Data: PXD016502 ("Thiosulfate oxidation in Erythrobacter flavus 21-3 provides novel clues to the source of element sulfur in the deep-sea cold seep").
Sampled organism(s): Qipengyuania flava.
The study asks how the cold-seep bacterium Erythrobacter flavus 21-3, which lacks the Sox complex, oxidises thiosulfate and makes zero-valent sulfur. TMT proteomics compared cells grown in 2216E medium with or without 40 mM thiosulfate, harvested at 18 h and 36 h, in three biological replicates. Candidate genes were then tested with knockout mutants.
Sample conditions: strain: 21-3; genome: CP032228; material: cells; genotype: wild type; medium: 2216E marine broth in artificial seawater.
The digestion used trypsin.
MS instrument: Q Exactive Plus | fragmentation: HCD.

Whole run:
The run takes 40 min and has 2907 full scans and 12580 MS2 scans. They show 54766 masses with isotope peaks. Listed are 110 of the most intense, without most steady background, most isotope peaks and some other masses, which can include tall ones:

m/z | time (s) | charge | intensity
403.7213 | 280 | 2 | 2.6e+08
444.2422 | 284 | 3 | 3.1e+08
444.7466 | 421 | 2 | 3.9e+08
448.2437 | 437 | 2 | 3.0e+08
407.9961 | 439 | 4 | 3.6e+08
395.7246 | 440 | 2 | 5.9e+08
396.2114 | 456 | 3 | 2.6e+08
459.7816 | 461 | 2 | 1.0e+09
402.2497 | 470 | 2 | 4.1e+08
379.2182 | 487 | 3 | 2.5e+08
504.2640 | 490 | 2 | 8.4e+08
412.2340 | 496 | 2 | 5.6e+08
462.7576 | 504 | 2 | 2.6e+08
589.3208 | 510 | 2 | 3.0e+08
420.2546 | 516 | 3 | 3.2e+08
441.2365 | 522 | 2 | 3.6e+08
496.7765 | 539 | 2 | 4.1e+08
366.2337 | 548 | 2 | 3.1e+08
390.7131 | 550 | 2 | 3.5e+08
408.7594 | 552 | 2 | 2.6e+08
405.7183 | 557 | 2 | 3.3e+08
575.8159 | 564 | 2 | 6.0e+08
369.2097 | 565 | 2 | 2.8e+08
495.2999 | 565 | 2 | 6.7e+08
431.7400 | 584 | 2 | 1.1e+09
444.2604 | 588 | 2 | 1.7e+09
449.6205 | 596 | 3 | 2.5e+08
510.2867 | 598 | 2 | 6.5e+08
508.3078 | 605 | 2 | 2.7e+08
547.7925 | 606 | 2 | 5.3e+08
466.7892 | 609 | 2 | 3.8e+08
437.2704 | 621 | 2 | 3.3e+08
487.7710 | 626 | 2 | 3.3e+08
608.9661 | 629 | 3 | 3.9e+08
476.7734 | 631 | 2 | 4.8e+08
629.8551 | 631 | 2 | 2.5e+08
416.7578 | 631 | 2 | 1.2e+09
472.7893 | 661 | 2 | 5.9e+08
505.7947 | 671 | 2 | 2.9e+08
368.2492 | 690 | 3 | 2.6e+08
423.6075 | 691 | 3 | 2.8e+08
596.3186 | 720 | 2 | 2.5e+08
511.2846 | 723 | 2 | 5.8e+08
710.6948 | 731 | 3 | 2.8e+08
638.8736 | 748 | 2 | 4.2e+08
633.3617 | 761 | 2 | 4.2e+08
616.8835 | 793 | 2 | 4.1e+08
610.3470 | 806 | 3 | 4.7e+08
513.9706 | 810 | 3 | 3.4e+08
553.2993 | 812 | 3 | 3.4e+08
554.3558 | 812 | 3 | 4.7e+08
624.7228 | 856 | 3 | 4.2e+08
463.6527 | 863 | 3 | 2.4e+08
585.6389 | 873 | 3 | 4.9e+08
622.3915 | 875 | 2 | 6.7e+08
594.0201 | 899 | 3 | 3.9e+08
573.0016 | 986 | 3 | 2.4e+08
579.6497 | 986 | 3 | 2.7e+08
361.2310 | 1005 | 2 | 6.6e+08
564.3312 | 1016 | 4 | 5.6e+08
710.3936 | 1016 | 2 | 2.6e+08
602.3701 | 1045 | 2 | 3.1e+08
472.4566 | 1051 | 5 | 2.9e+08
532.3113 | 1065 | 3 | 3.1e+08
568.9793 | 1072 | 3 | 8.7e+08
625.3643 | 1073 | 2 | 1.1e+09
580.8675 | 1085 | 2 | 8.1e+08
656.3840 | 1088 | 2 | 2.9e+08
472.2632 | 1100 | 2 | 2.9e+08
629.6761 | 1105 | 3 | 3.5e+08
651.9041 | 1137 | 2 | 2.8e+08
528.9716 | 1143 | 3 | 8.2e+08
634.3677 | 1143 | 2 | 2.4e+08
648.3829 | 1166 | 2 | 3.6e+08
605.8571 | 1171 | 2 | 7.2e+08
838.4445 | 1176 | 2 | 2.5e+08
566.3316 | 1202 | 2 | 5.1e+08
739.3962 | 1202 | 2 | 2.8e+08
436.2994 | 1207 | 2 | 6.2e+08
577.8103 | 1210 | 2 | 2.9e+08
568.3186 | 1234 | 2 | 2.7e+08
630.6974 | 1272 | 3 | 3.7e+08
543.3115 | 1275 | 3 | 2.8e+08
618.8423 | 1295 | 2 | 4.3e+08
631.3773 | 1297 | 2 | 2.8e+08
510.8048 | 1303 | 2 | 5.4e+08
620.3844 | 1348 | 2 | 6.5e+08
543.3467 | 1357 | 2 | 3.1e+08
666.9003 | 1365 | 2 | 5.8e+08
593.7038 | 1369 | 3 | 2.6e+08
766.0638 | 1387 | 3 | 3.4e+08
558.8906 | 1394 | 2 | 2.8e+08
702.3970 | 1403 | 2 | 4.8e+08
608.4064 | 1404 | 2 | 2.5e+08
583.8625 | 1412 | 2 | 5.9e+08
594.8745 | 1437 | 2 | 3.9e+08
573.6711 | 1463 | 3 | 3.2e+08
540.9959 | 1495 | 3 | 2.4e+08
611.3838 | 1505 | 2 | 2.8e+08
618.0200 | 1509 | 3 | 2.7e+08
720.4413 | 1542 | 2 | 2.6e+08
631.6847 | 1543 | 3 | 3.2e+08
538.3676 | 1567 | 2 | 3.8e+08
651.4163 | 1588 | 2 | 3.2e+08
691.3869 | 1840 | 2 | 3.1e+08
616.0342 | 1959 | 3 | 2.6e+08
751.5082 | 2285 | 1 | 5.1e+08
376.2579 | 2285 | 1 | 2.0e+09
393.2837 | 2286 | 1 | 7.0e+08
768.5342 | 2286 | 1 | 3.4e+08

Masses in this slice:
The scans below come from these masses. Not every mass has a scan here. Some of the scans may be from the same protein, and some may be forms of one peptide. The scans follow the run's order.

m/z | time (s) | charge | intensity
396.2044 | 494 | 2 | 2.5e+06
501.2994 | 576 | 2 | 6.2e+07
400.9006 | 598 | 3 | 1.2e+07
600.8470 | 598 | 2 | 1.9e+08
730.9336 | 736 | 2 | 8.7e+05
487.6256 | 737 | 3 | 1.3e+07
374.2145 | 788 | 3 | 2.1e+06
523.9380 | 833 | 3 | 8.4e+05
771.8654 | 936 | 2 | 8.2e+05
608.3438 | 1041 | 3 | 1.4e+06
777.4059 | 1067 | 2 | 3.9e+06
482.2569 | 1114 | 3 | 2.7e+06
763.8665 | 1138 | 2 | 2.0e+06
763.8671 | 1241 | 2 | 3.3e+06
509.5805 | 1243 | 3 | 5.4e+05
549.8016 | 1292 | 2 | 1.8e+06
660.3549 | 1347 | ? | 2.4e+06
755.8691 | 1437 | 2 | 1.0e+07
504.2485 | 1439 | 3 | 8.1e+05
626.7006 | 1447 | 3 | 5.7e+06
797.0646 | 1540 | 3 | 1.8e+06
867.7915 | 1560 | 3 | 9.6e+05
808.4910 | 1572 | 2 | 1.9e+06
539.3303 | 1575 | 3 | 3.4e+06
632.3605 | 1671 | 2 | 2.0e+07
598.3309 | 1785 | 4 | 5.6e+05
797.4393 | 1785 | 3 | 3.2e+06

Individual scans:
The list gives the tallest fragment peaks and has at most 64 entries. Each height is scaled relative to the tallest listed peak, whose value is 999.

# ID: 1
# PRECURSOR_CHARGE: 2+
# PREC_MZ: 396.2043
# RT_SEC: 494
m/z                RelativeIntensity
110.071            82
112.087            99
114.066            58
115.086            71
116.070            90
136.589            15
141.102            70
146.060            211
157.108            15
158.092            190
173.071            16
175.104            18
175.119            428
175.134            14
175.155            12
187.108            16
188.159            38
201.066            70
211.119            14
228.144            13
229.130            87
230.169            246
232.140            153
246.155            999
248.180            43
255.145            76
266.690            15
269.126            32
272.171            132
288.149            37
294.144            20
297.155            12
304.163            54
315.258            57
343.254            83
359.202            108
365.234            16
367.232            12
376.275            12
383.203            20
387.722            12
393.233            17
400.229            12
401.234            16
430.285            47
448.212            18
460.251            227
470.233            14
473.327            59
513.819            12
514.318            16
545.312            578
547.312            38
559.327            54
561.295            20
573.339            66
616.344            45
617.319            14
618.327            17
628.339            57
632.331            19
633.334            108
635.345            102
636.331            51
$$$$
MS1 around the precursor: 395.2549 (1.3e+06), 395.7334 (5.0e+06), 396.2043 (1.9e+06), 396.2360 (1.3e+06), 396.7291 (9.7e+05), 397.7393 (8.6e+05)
Annotation: no assignments
Candidates, best first: not identified

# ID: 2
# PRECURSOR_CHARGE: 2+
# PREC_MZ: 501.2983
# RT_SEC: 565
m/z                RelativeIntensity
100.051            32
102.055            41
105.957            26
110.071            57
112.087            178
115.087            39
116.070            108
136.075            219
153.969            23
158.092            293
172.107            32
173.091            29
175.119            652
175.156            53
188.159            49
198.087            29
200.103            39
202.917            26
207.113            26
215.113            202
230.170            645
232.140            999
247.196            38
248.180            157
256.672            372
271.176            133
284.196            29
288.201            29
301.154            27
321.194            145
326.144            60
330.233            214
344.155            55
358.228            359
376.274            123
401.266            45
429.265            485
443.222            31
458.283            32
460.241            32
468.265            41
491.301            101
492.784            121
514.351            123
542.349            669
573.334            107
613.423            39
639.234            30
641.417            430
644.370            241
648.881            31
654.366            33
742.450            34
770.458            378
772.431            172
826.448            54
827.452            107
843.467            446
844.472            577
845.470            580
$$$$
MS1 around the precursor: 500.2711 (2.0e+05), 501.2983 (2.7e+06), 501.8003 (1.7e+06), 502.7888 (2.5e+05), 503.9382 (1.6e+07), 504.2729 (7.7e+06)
Annotation: {"175.119": "y1+", "232.140": "y2+", "573.334": "y5+", "644.370": "y6+", "358.228": "b1+", "429.265": "b2+", "542.349": "b3+", "641.417": "b4+", "770.458": "b5+", "158.092": "y1-NH3+", "215.113": "y2-NH3+", "344.155": "y3-NH3+", "443.222": "y4-NH3+", "330.233": "a1+", "401.266": "a2+", "514.351": "a3+", "613.423": "a4+", "492.784": "p-NH3++", "284.196": "internal AIV", "102.055": "immonium E", "112.087": "immonium R-NH3", "230.170": "whole tag"}
Candidates, best first: {"(+229.16)-QAIVEGR": "probable, 85%", "anything else": "outside chance, 15%"}
From: 2-nitropropane dioxygenase (EKJ_16030, A0A3T1CID6, Qipengyuania flava)

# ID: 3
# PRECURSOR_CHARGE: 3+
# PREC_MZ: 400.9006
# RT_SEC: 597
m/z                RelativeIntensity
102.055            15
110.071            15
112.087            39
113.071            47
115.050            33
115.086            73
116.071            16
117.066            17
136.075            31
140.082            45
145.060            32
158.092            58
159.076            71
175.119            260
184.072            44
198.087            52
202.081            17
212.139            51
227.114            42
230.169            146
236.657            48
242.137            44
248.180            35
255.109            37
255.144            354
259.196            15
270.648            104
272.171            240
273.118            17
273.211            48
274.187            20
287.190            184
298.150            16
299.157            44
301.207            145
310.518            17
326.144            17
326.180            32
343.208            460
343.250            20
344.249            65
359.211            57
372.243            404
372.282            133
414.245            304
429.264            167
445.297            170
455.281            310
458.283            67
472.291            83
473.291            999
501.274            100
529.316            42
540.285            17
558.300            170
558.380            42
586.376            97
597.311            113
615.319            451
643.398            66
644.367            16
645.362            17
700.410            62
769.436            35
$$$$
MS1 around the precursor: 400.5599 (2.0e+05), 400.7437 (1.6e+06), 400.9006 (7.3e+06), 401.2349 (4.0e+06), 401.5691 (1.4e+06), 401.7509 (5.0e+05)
Annotation: {"175.119": "y1+", "272.171": "y2+", "343.208": "y3+", "414.245": "y4+", "501.274": "y5+", "558.300": "y6+", "615.319": "y7+", "301.207": "b1+", "372.243": "b2+", "473.291": "b3+", "586.376": "b4+", "643.398": "b5+", "700.410": "b6+", "158.092": "y1-NH3+", "255.144": "y2-NH3+", "326.180": "y3-NH3+", "242.137": "y5-H2O++", "540.285": "y6-H2O+", "270.648": "y6-H2O++", "597.311": "y7-H2O+", "299.157": "y7-H2O++", "455.281": "b3-H2O+", "769.436": "b7-H2O+", "273.211": "a1+", "344.249": "a2+", "445.297": "a3+", "558.380": "a4+", "115.050": "internal GG", "117.066": "internal GS-CO", "145.060": "internal GS", "159.076": "internal SA", "184.072": "internal GGS-H2O", "202.081": "internal GGS", "273.118": "internal GGSA", "112.087": "immonium R-NH3", "230.169": "whole tag"}
Candidates, best first: {"(+229.16)-AATIGGSAAPR": "secure, 99%"}
From: 3-methylmercaptopropionyl-CoA ligase (alkK, A0A3T1CJ63, Qipengyuania flava)

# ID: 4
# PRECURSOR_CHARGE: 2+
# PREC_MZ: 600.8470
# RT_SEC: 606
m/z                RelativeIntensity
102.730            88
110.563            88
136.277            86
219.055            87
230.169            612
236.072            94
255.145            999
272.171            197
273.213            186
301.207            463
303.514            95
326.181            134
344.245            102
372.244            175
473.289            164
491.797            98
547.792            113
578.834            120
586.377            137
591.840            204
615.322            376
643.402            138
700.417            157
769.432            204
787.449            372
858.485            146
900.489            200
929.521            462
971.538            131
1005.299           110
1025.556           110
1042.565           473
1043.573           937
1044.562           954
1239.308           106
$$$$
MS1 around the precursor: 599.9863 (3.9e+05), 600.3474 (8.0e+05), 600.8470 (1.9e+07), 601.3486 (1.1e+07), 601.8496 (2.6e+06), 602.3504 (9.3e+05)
Same neutral mass as scan 3, in a different charge state and at about the same time. Shared peaks include scan 3's b1+, b2+, b3+, b4+, b5+, b6+, y2+ and y7+.
Annotation: {"272.171": "y2+", "615.322": "y7+", "900.489": "y10+", "301.207": "b1+", "372.244": "b2+", "473.289": "b3+", "586.377": "b4+", "643.402": "b5+", "700.417": "b6+", "787.449": "b7+", "858.485": "b8+", "929.521": "b9+", "255.145": "y2-NH3+", "326.181": "y3-NH3+", "769.432": "b7-H2O+", "273.213": "a1+", "344.245": "a2+", "591.840": "p-H2O++", "230.169": "whole tag"}
Candidates, best first: {"(+229.16)-AATIGGSAAPR": "secure, 99%"}
From: 3-methylmercaptopropionyl-CoA ligase (alkK, A0A3T1CJ63, Qipengyuania flava)

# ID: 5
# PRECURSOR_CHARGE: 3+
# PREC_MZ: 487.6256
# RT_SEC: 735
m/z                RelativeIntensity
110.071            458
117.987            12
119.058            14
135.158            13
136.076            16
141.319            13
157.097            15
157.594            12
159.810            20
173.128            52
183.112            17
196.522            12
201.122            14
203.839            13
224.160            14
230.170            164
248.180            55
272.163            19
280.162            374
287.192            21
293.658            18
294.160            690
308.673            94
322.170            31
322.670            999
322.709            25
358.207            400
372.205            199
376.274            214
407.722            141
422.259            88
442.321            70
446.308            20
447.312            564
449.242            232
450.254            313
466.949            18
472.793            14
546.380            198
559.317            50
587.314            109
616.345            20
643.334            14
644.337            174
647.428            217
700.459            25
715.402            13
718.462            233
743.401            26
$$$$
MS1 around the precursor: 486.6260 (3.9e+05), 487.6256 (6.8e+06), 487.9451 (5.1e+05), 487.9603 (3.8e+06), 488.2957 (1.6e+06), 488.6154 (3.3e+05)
Annotation: {"376.274": "y1+", "447.312": "y2+", "224.160": "y2++", "546.380": "y3+", "647.428": "y4+", "718.462": "y5+", "287.192": "b1+", "450.254": "b2+", "587.314": "b3+", "294.160": "b3++", "644.337": "b4+", "322.670": "b4++", "743.401": "b5+", "372.205": "b5++", "407.722": "b6++", "700.459": "y5-H2O+", "449.242": "b7-H2O++", "422.259": "a2+", "559.317": "a3+", "715.402": "a5+", "157.097": "internal GV", "173.128": "internal TV-CO", "183.112": "internal TV-H2O", "201.122": "internal TV", "110.071": "immonium H", "136.076": "immonium Y", "230.170": "whole tag"}
Candidates, best first: {"(+229.16)-GYHGVATVAK(+229.16)": "secure, 99%"}
From: Exodeoxyribonuclease III (xthA3, A0A3T1CFD9, Qipengyuania flava)

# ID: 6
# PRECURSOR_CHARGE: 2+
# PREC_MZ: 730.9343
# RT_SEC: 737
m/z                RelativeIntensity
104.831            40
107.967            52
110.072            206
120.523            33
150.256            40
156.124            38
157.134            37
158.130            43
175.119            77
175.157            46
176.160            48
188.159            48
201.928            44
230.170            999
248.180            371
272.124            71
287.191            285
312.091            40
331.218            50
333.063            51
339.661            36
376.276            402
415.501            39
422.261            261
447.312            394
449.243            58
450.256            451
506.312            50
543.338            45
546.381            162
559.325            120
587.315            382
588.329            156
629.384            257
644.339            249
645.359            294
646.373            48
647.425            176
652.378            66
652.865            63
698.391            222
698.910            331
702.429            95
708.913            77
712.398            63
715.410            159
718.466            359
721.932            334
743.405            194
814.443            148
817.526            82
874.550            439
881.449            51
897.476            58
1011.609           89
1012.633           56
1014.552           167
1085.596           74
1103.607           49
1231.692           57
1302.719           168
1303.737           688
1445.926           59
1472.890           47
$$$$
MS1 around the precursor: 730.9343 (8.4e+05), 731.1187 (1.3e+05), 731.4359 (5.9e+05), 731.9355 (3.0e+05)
Same neutral mass as scan 5, at another charge and at about the same time. The peaks in common include scan 5's b3+, b4+, b5+, y1+, y2+, y3+, y4+ and y5+.
Annotation: {"376.276": "y1+", "447.312": "y2+", "546.381": "y3+", "647.425": "y4+", "718.466": "y5+", "817.526": "y6+", "874.550": "y7+", "1011.609": "y8+", "506.312": "y8++", "287.191": "b1+", "450.256": "b2+", "587.315": "b3+", "644.339": "b4+", "743.405": "b5+", "814.443": "b6+", "1014.552": "b8+", "1085.596": "b9+", "897.476": "b7-H2O+", "449.243": "b7-H2O++", "422.261": "a2+", "559.325": "a3+", "715.410": "a5+", "721.932": "p-H2O++", "110.072": "immonium H", "230.170": "whole tag"}
Candidates, best first: {"(+229.16)-GYHGVATVAK(+229.16)": "secure, 99%"}
From: Exodeoxyribonuclease III (xthA3, A0A3T1CFD9, Qipengyuania flava)

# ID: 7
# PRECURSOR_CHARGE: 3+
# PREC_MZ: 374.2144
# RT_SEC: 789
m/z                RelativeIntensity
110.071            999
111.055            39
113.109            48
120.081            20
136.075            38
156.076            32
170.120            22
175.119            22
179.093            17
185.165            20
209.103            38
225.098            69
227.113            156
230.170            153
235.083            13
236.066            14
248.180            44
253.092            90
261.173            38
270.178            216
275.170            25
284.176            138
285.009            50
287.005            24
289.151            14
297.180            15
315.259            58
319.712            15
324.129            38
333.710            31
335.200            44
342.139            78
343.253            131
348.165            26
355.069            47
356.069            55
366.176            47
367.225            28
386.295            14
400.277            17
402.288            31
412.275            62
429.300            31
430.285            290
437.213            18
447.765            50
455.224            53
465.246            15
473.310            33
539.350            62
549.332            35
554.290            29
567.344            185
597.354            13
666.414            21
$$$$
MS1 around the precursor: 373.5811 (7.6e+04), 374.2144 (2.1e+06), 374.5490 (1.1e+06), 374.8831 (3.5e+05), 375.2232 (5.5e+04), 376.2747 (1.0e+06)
Annotation: {"227.113": "y2+", "342.139": "y3+", "455.224": "y4+", "554.290": "y5+", "343.253": "b1+", "430.285": "b2+", "567.344": "b3+", "284.176": "b3++", "666.414": "b4+", "333.710": "b4++", "447.765": "b6++", "209.103": "y2-H2O+", "324.129": "y3-H2O+", "437.213": "y4-H2O+", "412.275": "b2-H2O+", "549.332": "b3-H2O+", "275.170": "b3-H2O++", "315.259": "a1+", "402.288": "a2+", "539.350": "a3+", "225.098": "internal SH", "253.092": "internal DH", "366.176": "internal IDH", "465.246": "internal HVID", "110.071": "immonium H", "230.170": "whole tag"}
Candidates, best first: {"(+229.16)-ISHVIDHA": "secure, 99%"}
From: 3-methylmercaptopropionyl-CoA ligase (alkK, A0A3T1CJ63, Qipengyuania flava)

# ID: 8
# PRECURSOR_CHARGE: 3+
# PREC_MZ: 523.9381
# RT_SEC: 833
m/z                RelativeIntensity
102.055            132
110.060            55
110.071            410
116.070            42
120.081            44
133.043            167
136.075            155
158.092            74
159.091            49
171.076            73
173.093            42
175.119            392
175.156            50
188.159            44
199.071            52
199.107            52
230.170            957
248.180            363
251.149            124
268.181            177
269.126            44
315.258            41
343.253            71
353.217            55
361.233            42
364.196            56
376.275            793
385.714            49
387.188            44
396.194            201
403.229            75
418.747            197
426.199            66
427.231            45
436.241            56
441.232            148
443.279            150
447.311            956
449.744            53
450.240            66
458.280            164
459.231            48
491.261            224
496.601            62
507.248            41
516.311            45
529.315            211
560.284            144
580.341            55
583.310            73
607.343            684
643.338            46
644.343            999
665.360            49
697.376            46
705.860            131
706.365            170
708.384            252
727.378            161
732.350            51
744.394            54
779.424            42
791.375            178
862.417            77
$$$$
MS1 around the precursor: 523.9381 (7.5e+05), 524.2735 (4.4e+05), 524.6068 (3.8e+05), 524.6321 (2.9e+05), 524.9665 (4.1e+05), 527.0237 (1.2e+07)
Annotation: {"376.275": "y1+", "447.311": "y2+", "607.343": "y3+", "708.384": "y4+", "779.424": "y5+", "343.253": "b1+", "458.280": "b2+", "529.315": "b3+", "644.343": "b4+", "791.375": "b5+", "862.417": "b6+", "727.378": "b5-CH4SO+", "315.258": "a1+", "173.093": "internal AT", "133.043": "immonium C(cam)", "230.170": "whole tag"}
Candidates, best first: {"(+229.16)-LDADM(+15.99)ATC(+57.02)AK(+229.16)": "secure, 99%"}
From: 2-nitropropane dioxygenase (EKJ_16030, A0A3T1CID6, Qipengyuania flava)

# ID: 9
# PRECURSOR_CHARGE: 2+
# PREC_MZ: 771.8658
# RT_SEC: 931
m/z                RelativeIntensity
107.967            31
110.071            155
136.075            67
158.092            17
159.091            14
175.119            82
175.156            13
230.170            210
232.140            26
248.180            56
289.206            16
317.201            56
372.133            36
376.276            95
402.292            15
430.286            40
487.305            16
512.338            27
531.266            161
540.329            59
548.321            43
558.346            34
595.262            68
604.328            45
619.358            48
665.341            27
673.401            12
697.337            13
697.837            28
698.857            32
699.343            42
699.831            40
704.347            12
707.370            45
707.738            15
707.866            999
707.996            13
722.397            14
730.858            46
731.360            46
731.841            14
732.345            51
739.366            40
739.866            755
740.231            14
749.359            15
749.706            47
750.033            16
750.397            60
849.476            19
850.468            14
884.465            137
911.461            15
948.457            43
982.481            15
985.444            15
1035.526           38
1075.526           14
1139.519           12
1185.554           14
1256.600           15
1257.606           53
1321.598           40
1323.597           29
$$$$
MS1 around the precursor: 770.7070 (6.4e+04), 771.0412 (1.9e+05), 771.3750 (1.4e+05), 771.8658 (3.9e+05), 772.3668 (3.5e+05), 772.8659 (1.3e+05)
Annotation: {"175.119": "y1+", "595.262": "y4+", "317.201": "b1+", "430.286": "b2+", "487.305": "b3+", "558.346": "b4+", "948.457": "b7+", "158.092": "y1-NH3+", "531.266": "y4-CH4SO+", "540.329": "b4-H2O+", "884.465": "b7-CH4SO+", "289.206": "a1+", "402.292": "a2+", "739.866": "p-CH4SO++", "159.091": "immonium W", "230.170": "whole tag"}
Candidates, best first: {"(+229.16)-SLGAM(+15.99)QDWSM(+15.99)R": "probable, 90%"}
From: 3-methylmercaptopropionyl-CoA ligase (alkK, A0A3T1CJ63, Qipengyuania flava)

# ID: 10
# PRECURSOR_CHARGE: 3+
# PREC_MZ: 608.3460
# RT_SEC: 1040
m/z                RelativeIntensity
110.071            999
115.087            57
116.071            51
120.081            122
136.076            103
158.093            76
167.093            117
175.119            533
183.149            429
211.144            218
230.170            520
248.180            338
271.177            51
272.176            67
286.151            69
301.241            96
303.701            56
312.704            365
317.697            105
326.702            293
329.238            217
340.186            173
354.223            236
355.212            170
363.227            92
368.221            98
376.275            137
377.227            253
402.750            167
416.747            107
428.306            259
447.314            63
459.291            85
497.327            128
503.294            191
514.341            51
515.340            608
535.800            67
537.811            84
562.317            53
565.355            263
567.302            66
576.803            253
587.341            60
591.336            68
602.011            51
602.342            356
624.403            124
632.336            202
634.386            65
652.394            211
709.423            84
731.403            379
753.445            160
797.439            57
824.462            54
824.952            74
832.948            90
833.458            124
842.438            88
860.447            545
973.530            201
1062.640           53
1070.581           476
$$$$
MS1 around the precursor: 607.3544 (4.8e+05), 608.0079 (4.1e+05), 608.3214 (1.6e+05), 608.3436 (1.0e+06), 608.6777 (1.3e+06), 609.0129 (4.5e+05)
Annotation: {"175.119": "y1+", "503.294": "y4+", "632.336": "y5+", "731.403": "y6+", "860.447": "y7+", "973.530": "y8+", "1070.581": "y9+", "535.800": "y9++", "329.238": "b1+", "428.306": "b2+", "515.340": "b3+", "652.394": "b4+", "326.702": "b4++", "753.445": "b5+", "377.227": "b5++", "824.952": "b13++", "158.093": "y1-NH3+", "286.151": "y2-NH3+", "842.438": "y7-H2O+", "497.327": "b3-H2O+", "634.386": "b4-H2O+", "317.697": "b4-H2O++", "368.221": "b5-H2O++", "416.747": "b6-H2O++", "537.811": "b8-H2O++", "587.341": "b9-H2O++", "301.241": "a1+", "624.403": "a4+", "602.342": "p-H2O+++", "183.149": "internal PI-CO", "211.144": "internal PI", "340.186": "internal PIE", "110.071": "immonium H", "230.170": "whole tag"}
Candidates, best first: {"(+229.16)-VVSHTPIEVESLQR": "secure, 99%"}
From: Exodeoxyribonuclease III (xthA3, A0A3T1CFD9, Qipengyuania flava)

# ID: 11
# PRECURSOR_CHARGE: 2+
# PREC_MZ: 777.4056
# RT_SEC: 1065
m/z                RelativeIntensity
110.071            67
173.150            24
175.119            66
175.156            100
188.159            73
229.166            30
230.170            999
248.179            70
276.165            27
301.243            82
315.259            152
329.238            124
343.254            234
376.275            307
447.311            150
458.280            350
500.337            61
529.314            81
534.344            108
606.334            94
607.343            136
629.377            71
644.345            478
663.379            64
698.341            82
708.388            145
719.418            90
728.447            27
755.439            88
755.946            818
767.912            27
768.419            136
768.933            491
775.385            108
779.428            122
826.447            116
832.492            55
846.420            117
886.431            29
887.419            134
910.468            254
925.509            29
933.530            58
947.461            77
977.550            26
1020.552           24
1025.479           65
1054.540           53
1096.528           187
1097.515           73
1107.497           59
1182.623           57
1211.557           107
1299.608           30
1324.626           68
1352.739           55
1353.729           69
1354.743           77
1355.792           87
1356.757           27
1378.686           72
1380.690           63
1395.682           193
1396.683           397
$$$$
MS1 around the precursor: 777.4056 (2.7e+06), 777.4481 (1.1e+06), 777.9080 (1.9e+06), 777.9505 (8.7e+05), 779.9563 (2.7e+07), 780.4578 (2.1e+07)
Compared with scan 8, the neutral mass is about 16.00 Da lighter. The peaks in common include that scan's b2+, b3+, b4+, y1+, y2+, y3+, y4+ and y5+. Moved by the same mass: scan 8's b5+ to 775.385, b6+ to 846.420.
Annotation: {"376.275": "y1+", "447.311": "y2+", "607.343": "y3+", "708.388": "y4+", "779.428": "y5+", "910.468": "y6+", "1096.528": "y8+", "1211.557": "y9+", "343.254": "b1+", "458.280": "b2+", "529.314": "b3+", "644.345": "b4+", "775.385": "b5+", "846.420": "b6+", "947.461": "b7+", "1107.497": "b8+", "315.259": "a1+", "230.170": "whole tag"}
Candidates, best first: {"(+229.16)-LDADMATC(+57.02)AK(+229.16)": "secure, 99%"}
From: 2-nitropropane dioxygenase (EKJ_16030, A0A3T1CID6, Qipengyuania flava)

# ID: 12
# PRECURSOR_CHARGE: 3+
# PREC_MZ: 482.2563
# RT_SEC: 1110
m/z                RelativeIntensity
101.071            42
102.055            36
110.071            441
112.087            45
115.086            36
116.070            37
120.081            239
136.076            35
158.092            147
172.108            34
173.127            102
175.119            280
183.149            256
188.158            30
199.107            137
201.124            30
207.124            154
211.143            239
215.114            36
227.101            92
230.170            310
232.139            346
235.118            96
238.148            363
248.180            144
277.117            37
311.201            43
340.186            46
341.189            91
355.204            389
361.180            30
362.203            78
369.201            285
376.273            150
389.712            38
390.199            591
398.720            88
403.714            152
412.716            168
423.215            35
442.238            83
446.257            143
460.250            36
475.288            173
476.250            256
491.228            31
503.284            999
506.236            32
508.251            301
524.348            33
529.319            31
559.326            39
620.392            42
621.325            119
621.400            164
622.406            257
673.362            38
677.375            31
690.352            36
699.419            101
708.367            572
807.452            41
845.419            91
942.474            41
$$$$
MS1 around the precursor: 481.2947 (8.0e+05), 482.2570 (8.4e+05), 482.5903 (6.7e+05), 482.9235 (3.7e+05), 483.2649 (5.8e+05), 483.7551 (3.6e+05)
Annotation: {"175.119": "y1+", "232.139": "y2+", "361.180": "y3+", "508.251": "y4+", "621.325": "y5+", "708.367": "y6+", "845.419": "y7+", "423.215": "y7++", "942.474": "y8+", "390.199": "b1+", "503.284": "b2+", "369.201": "b4++", "412.716": "b5++", "158.092": "y1-NH3+", "215.114": "y2-NH3+", "491.228": "y4-NH3+", "690.352": "y6-H2O+", "403.714": "b5-H2O++", "460.250": "b6-H2O++", "362.203": "a1+", "475.288": "a2+", "476.250": "p-H2O+++", "173.127": "internal SI-CO", "183.149": "internal IP-CO", "201.124": "internal SI", "207.124": "internal PH-CO", "211.143": "internal IP", "235.118": "internal PH", "277.117": "internal FE", "102.055": "immonium E", "110.071": "immonium H", "112.087": "immonium R-NH3", "120.081": "immonium F", "230.170": "whole tag"}
Candidates, best first: {"(+229.16)-C(+57.02)IPHSIFEGR": "secure, 99%"}
From: Glucose-6-phosphate 1-dehydrogenase (zwf, A0A5P6NAH3, Qipengyuania flava)

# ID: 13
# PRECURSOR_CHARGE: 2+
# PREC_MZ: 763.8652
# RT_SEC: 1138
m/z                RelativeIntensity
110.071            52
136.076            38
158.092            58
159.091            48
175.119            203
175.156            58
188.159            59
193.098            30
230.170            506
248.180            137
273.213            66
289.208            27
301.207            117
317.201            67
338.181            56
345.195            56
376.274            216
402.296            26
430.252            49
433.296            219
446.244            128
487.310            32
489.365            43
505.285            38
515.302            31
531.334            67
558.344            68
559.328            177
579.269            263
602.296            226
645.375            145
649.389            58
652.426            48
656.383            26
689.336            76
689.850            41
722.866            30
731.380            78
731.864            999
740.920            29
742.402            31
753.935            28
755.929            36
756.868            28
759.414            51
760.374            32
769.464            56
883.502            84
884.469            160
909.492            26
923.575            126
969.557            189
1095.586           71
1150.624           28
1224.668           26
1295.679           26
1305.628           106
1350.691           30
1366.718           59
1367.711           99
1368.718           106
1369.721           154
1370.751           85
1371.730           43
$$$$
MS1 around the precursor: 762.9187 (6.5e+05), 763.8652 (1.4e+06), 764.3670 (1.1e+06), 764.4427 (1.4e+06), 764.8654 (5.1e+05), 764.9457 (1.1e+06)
Against scan 9, the neutral mass is about 16.00 Da lighter. Shared peaks include that scan's b1+, b3+, b4+ and y1+. Moved by the same mass: scan 9's y4+ to 579.269.
Annotation: {"175.119": "y1+", "579.269": "y4+", "317.201": "b1+", "487.310": "b3+", "558.344": "b4+", "158.092": "y1-NH3+", "884.469": "b7-CH4SO+", "289.208": "a1+", "731.864": "p-CH4SO++", "159.091": "immonium W", "230.170": "whole tag"}
Candidates, best first: {"(+229.16)-SLGAM(+15.99)QDWSMR": "probable, 90%"}
From: 3-methylmercaptopropionyl-CoA ligase (alkK, A0A3T1CJ63, Qipengyuania flava)

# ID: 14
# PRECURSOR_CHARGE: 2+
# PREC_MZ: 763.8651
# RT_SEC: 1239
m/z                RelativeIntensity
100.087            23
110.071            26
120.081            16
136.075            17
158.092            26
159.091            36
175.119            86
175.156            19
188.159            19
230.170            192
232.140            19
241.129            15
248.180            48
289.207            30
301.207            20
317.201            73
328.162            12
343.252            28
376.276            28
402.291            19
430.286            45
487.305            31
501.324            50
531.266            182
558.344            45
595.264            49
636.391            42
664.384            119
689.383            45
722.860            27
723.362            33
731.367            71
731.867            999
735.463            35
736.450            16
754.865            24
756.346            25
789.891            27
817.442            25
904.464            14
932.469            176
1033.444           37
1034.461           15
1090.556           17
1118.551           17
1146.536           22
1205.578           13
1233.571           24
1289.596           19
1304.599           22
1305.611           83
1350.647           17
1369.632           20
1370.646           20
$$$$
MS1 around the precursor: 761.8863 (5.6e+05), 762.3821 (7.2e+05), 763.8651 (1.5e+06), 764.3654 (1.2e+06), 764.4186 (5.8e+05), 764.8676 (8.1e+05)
The same precursor as scan 13, but 2 min later. A modification may sit on another residue here, which would move the fragments between the two sites. Shared peaks include scan 13's b1+, b3+, b4+ and y1+.
Annotation: {"175.119": "y1+", "595.264": "y4+", "317.201": "b1+", "430.286": "b2+", "487.305": "b3+", "558.344": "b4+", "689.383": "b5+", "817.442": "b6+", "932.469": "b7+", "1118.551": "b8+", "1205.578": "b9+", "158.092": "y1-NH3+", "531.266": "y4-CH4SO+", "1033.444": "y9-CH4SO+", "1146.536": "y10-CH4SO+", "289.207": "a1+", "402.291": "a2+", "1090.556": "a8+", "731.867": "p-CH4SO++", "754.865": "p-H2O++", "159.091": "immonium W", "230.170": "whole tag"}
Candidates, best first: {"(+229.16)-SLGAMQDWSM(+15.99)R": "secure, 99%"}
From: 3-methylmercaptopropionyl-CoA ligase (alkK, A0A3T1CJ63, Qipengyuania flava)

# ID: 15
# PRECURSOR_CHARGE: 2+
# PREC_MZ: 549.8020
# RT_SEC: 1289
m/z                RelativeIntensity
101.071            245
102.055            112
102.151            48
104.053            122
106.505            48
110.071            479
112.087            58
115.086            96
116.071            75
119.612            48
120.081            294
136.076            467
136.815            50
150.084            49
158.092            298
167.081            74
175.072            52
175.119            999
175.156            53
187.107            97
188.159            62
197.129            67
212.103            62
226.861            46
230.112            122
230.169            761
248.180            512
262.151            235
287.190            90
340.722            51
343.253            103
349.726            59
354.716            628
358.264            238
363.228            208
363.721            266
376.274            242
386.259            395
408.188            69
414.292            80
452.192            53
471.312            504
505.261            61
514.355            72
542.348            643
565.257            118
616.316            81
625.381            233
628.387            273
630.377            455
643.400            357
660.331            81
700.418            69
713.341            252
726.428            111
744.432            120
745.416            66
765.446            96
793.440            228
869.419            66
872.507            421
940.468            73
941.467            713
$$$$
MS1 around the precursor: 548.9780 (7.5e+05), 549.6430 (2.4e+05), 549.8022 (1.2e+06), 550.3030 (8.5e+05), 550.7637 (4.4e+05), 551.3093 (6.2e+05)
Annotation: {"175.119": "y1+", "713.341": "y5+", "287.190": "b1+", "386.259": "b2+", "630.377": "b4+", "793.440": "b5+", "158.092": "y1-NH3+", "452.192": "y3-NH3+", "358.264": "a2+", "765.446": "a5+", "408.188": "internal PFY", "104.053": "immonium M", "112.087": "immonium R-NH3", "120.081": "immonium F", "136.076": "immonium Y", "230.169": "whole tag"}
Candidates, best first: {"(+229.16)-GVPFYMR": "favoured, 75%", "anything else": "outside chance, 25%"}
From: Glucose-6-phosphate 1-dehydrogenase (zwf, A0A5P6NAH3, Qipengyuania flava), if the peptide is right

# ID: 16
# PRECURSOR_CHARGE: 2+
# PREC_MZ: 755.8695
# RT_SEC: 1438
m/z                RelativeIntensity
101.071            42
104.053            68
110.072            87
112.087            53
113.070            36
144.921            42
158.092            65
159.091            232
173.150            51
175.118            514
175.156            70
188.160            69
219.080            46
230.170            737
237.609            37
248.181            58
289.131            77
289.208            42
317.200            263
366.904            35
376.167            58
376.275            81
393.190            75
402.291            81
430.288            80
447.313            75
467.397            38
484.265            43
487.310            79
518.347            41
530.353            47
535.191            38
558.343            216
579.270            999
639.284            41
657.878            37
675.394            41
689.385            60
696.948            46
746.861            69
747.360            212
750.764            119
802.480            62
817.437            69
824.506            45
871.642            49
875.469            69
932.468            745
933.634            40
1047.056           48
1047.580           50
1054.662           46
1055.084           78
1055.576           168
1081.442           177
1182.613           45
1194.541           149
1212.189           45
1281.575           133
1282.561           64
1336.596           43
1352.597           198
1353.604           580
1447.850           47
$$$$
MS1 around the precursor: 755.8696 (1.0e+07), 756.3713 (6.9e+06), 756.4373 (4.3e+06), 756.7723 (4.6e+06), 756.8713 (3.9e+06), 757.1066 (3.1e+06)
Relative to scan 14, this peptide measures about 15.99 Da lighter. Shared peaks include scan 14's b1+, b2+, b3+, b4+, b5+, b6+, b7+ and y1+. Shifted by that mass: that scan's y4+ to 579.270.
Annotation: {"175.118": "y1+", "393.190": "y3+", "579.270": "y4+", "1081.442": "y9+", "1194.541": "y10+", "317.200": "b1+", "430.288": "b2+", "487.310": "b3+", "558.343": "b4+", "689.385": "b5+", "817.437": "b6+", "932.468": "b7+", "1336.596": "b10+", "158.092": "y1-NH3+", "289.131": "y2-NH3+", "376.167": "y3-NH3+", "289.208": "a1+", "402.291": "a2+", "746.861": "p-H2O++", "747.360": "p-NH3++", "219.080": "internal SM", "101.071": "immonium Q", "104.053": "immonium M", "112.087": "immonium R-NH3", "159.091": "immonium W", "230.170": "whole tag"}
Candidates, best first: {"(+229.16)-SLGAMQDWSMR": "secure, 99%"}
From: 3-methylmercaptopropionyl-CoA ligase (alkK, A0A3T1CJ63, Qipengyuania flava)

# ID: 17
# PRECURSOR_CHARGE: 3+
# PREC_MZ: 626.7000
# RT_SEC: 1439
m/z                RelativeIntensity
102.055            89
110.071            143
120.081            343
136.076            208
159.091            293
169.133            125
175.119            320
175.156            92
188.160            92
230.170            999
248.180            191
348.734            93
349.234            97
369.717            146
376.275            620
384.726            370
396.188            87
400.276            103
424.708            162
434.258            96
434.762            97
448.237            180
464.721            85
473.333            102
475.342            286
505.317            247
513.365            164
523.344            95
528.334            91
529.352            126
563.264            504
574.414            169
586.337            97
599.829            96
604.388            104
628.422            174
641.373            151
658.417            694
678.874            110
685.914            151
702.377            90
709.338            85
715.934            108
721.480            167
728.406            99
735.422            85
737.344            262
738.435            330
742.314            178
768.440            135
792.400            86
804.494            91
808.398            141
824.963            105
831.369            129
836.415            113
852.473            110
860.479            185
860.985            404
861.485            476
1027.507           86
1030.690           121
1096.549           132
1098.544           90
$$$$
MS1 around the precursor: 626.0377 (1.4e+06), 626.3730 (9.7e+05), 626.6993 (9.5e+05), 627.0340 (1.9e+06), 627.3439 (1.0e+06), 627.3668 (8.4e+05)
Annotation: {"376.275": "y1+", "475.342": "y2+", "574.414": "y3+", "721.480": "y4+", "1030.690": "y7+", "658.417": "y9++", "715.934": "y10++", "448.237": "b1+", "563.264": "b2+", "424.708": "b4++", "702.377": "b9++", "464.721": "b5-NH3++", "1027.507": "b6-NH3+", "102.055": "immonium E", "120.081": "immonium F", "159.091": "immonium W", "230.170": "whole tag"}
Candidates, best first: {"(+229.16)-W(+31.99)DERPVLFVVK(+229.16)": "probable, 90%"}
From: 3-methylmercaptopropionyl-CoA ligase (alkK, A0A3T1CJ63, Qipengyuania flava)

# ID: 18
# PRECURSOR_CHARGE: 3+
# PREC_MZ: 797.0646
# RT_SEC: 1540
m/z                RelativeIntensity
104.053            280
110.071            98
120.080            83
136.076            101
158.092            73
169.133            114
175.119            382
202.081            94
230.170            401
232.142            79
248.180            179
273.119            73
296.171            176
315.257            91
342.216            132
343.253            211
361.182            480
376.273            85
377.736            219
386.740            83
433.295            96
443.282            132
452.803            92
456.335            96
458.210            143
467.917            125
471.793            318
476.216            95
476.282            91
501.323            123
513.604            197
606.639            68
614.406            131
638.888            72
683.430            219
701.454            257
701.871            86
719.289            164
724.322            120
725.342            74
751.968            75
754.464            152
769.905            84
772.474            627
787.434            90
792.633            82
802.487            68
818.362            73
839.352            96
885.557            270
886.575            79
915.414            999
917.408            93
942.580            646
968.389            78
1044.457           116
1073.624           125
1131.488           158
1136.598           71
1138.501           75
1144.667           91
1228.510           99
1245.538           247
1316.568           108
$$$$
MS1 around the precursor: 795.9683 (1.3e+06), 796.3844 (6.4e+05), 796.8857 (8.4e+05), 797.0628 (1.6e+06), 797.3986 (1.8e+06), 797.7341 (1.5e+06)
Annotation: {"175.119": "y1+", "361.182": "y3+", "719.289": "y6+", "818.362": "y7+", "915.414": "y8+", "458.210": "y8++", "1044.457": "y9+", "1131.488": "y10+", "1245.538": "y11+", "1316.568": "y12+", "343.253": "b1+", "501.323": "b3+", "614.406": "b4+", "772.474": "b6+", "885.557": "b7+", "942.580": "b8+", "1073.624": "b9+", "1144.667": "b10+", "158.092": "y1-NH3+", "1228.510": "y11-NH3+", "683.430": "b5-H2O+", "754.464": "b6-H2O+", "315.257": "a1+", "202.081": "internal NS", "273.119": "internal ANS", "104.053": "immonium M", "230.170": "whole tag"}
Candidates, best first: {"(+229.16)-IASLSALGMANSEPVNEDGER": "secure, 99%"}
From: 3-hydroxyacyl-CoA dehydrogenase (EKJ_08700, A0A222EWD5, Qipengyuania flava)

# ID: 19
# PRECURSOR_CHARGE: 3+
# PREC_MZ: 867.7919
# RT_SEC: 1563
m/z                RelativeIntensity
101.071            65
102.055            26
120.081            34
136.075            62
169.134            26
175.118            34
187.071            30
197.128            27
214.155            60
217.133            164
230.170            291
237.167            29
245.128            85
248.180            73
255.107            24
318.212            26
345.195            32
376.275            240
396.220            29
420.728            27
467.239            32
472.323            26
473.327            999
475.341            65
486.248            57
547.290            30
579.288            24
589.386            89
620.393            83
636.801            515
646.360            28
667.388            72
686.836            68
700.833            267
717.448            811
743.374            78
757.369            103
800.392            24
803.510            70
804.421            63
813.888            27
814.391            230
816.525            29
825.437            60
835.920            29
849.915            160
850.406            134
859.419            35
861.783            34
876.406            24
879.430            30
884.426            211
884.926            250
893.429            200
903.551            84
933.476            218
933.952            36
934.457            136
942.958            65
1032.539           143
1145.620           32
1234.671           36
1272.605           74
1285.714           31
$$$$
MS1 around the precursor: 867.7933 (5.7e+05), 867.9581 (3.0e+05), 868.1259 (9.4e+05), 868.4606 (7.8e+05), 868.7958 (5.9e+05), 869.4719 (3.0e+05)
Annotation: {"376.275": "y1+", "473.327": "y2+", "237.167": "y2++", "620.393": "y3+", "717.448": "y4+", "816.525": "y5+", "903.551": "y6+", "345.195": "b1+", "420.728": "b5++", "486.248": "b6++", "579.288": "b7++", "1272.605": "b8+", "636.801": "b8++", "700.833": "b9++", "757.369": "b10++", "814.391": "b11++", "849.915": "b12++", "893.429": "b13++", "942.958": "b14++", "884.426": "b13-H2O++", "884.926": "b13-NH3++", "933.952": "b14-H2O++", "934.457": "b14-NH3++", "861.783": "p-H2O+++", "169.134": "internal VP-CO", "197.128": "internal VP", "217.133": "internal PF-CO", "245.128": "internal PF", "101.071": "immonium Q", "120.081": "immonium F", "230.170": "whole tag"}
Candidates, best first: {"(+229.16)-DRNPQMWDQLNASVPFPK(+229.16)": "secure, 99%"}
From: 3-hydroxyacyl-CoA dehydrogenase (EKJ_08700, A0A222EWD5, Qipengyuania flava)

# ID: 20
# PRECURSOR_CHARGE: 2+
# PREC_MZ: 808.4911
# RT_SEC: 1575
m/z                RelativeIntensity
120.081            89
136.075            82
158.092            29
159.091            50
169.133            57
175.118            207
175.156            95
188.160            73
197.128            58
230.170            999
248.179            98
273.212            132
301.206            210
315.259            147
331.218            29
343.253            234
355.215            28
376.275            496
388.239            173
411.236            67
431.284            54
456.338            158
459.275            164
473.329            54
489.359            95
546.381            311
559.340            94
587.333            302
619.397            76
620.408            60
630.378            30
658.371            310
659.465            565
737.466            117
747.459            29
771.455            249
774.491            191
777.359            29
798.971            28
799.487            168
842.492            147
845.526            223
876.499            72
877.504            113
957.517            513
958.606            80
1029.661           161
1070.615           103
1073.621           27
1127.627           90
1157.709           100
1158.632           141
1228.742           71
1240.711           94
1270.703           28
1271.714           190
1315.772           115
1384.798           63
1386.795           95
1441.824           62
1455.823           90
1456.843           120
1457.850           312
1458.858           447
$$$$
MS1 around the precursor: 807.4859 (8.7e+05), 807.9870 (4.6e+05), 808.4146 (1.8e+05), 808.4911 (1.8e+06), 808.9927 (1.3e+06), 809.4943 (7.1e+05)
Annotation: {"376.275": "y1+", "489.359": "y2+", "546.381": "y3+", "659.465": "y4+", "774.491": "y5+", "845.526": "y6+", "958.606": "y7+", "1157.709": "y9+", "1228.742": "y10+", "1315.772": "y11+", "301.206": "b1+", "388.239": "b2+", "459.275": "b3+", "587.333": "b4+", "658.371": "b5+", "771.455": "b6+", "842.492": "b7+", "957.517": "b8+", "1127.627": "b10+", "1240.711": "b11+", "273.212": "a1+", "431.284": "a3+", "559.340": "a4+", "630.378": "a5+", "799.487": "p-H2O++", "230.170": "whole tag"}
Candidates, best first: {"(+229.16)-ASAQALADLGLK(+229.16)": "secure, 99%"}
From: 3-hydroxyacyl-CoA dehydrogenase (EKJ_08700, A0A222EWD5, Qipengyuania flava)

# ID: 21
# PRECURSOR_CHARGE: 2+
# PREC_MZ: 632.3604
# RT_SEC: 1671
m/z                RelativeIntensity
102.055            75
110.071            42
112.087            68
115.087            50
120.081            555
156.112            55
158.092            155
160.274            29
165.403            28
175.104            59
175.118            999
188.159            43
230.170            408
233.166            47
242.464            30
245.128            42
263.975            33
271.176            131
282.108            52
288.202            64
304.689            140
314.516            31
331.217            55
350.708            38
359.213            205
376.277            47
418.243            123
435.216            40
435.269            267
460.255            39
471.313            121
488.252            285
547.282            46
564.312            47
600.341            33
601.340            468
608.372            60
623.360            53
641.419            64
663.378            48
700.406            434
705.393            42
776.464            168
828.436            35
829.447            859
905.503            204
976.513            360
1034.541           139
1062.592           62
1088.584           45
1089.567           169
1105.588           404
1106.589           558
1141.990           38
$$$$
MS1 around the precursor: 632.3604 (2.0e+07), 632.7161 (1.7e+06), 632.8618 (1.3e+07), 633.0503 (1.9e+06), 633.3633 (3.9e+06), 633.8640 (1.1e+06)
Annotation: {"175.118": "y1+", "288.202": "y2+", "435.269": "y3+", "564.312": "y4+", "663.378": "y5+", "776.464": "y6+", "905.503": "y7+", "359.213": "b1+", "488.252": "b2+", "601.340": "b3+", "700.406": "b4+", "829.447": "b5+", "976.513": "b6+", "158.092": "y1-NH3+", "271.176": "y2-NH3+", "418.243": "y3-NH3+", "547.282": "y4-NH3+", "331.217": "a1+", "460.255": "a2+", "623.360": "p-H2O++", "102.055": "immonium E", "112.087": "immonium R-NH3", "120.081": "immonium F", "230.170": "whole tag"}
Candidates, best first: {"(+229.16)-EELVEFLR": "secure, 99%"}
From: Carboxynorspermidine/carboxyspermidine decarboxylase (nspC, A0A222ET93, Qipengyuania flava)
Probable second peptide in the scan: (+229.16)-AVAHLIPFIEAEK(+229.16), 3+, precursor 632.72. Ions: y1+ 376.277, b3+ 471.313, b4+ 608.372, y4+ 705.393, y7+ 1062.592

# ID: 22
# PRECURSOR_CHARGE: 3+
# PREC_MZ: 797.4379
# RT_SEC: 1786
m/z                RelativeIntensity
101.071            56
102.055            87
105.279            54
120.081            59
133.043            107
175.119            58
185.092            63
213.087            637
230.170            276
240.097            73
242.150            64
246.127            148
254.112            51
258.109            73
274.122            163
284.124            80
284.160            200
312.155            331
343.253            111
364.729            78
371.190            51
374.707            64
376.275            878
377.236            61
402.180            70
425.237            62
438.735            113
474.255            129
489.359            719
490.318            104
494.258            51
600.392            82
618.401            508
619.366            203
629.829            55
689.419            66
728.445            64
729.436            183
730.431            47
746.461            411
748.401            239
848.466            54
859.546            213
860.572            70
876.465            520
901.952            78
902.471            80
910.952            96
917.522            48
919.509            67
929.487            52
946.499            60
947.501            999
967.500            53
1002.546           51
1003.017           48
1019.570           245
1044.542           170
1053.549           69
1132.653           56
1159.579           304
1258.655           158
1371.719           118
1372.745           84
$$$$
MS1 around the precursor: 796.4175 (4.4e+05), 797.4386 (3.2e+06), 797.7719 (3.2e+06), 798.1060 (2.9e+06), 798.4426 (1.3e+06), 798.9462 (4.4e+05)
Annotation: {"376.275": "y1+", "489.359": "y2+", "618.401": "y3+", "746.461": "y4+", "859.546": "y5+", "1019.570": "y6+", "1132.653": "y7+", "377.236": "b1+", "490.318": "b2+", "619.366": "b3+", "748.401": "b4+", "876.465": "b5+", "947.501": "b6+", "1044.542": "b7+", "1159.579": "b8+", "1258.655": "b9+", "1371.719": "b10+", "600.392": "y3-H2O+", "728.445": "y4-H2O+", "729.436": "y4-NH3+", "364.729": "y4-H2O++", "1002.546": "y6-NH3+", "929.487": "b6-H2O+", "848.466": "a5+", "919.509": "a6+", "185.092": "internal PD-CO", "213.087": "internal PD", "240.097": "internal EQ-H2O", "242.150": "internal LQ", "246.127": "internal LC(+57.02)-CO", "258.109": "internal EQ", "274.122": "internal LC(+57.02)", "284.124": "internal APD", "312.155": "internal PDV", "371.190": "internal LQE", "402.180": "internal C(+57.02)LQ", "425.237": "internal PDVL", "101.071": "immonium Q", "102.055": "immonium E", "120.081": "immonium F", "133.043": "immonium C(cam)", "230.170": "whole tag"}
Candidates, best first: {"(+229.16)-FIEEQAPDVLC(+57.02)LQEIK(+229.16)": "secure, 99%"}
From: Exodeoxyribonuclease III (xthA3, A0A3T1CFD9, Qipengyuania flava)

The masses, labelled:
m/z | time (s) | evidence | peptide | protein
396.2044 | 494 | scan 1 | unknown | -
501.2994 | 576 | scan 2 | (+229.16)-QAIVEGR | 2-nitropropane dioxygenase (A0A3T1CID6)
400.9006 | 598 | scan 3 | (+229.16)-AATIGGSAAPR | alkK
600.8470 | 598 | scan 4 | (+229.16)-AATIGGSAAPR | alkK
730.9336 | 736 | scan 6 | (+229.16)-GYHGVATVAK(+229.16) | xthA3
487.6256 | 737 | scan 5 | (+229.16)-GYHGVATVAK(+229.16) | xthA3
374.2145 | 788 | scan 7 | (+229.16)-ISHVIDHA | alkK
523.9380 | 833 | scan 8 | (+229.16)-LDADM(+15.99)ATC(+57.02)AK(+229.16) | 2-nitropropane dioxygenase (A0A3T1CID6)
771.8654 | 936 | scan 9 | (+229.16)-SLGAM(+15.99)QDWSM(+15.99)R | alkK
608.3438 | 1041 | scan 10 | (+229.16)-VVSHTPIEVESLQR | xthA3
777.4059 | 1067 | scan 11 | (+229.16)-LDADMATC(+57.02)AK(+229.16) | 2-nitropropane dioxygenase (A0A3T1CID6)
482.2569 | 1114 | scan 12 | (+229.16)-C(+57.02)IPHSIFEGR | zwf
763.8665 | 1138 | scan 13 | (+229.16)-SLGAM(+15.99)QDWSMR | alkK
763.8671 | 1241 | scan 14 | (+229.16)-SLGAMQDWSM(+15.99)R | alkK
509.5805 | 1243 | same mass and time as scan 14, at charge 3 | (+229.16)-SLGAMQDWSM(+15.99)R | alkK
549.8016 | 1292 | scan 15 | (+229.16)-GVPFYMR (uncertain) | zwf, if the peptide is right
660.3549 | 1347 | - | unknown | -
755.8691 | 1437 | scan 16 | (+229.16)-SLGAMQDWSMR | alkK
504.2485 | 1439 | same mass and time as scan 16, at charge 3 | (+229.16)-SLGAMQDWSMR | alkK
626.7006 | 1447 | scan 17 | (+229.16)-W(+31.99)DERPVLFVVK(+229.16) | alkK
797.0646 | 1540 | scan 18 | (+229.16)-IASLSALGMANSEPVNEDGER | 3-hydroxyacyl-CoA dehydrogenase (A0A222EWD5)
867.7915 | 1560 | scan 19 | (+229.16)-DRNPQMWDQLNASVPFPK(+229.16) | 3-hydroxyacyl-CoA dehydrogenase (A0A222EWD5)
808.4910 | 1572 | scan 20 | (+229.16)-ASAQALADLGLK(+229.16) | 3-hydroxyacyl-CoA dehydrogenase (A0A222EWD5)
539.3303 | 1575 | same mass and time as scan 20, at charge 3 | (+229.16)-ASAQALADLGLK(+229.16) | 3-hydroxyacyl-CoA dehydrogenase (A0A222EWD5)
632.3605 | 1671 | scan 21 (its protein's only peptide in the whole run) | (+229.16)-EELVEFLR | nspC (rests on one peptide)
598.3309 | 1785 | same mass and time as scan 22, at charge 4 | (+229.16)-FIEEQAPDVLC(+57.02)LQEIK(+229.16) | xthA3
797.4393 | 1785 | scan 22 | (+229.16)-FIEEQAPDVLC(+57.02)LQEIK(+229.16) | xthA3

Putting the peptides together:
- Scans 2, 8 and 11: 2 peptides of 2-nitropropane dioxygenase (EKJ_16030, A0A3T1CID6, Qipengyuania flava). These scans cover residues 90-99 and 221-227 of its 322 residues.
- Scans 3, 4, 7, 9, 13, 14, 16 and 17: 4 peptides of 3-methylmercaptopropionyl-CoA ligase (alkK, A0A3T1CJ63, Qipengyuania flava). These scans cover residues 2-20, 290-300 and 465-475 of its 533 residues.
- Scans 5, 6, 10 and 22: 3 peptides of Exodeoxyribonuclease III (xthA3, A0A3T1CFD9, Qipengyuania flava). These scans cover residues 22-37, 63-72 and 169-182 of its 263 residues.
- Scans 18, 19 and 20: 3 peptides of 3-hydroxyacyl-CoA dehydrogenase (EKJ_08700, A0A222EWD5, Qipengyuania flava). These scans cover residues 21-32, 126-146 and 210-227 of its 264 residues.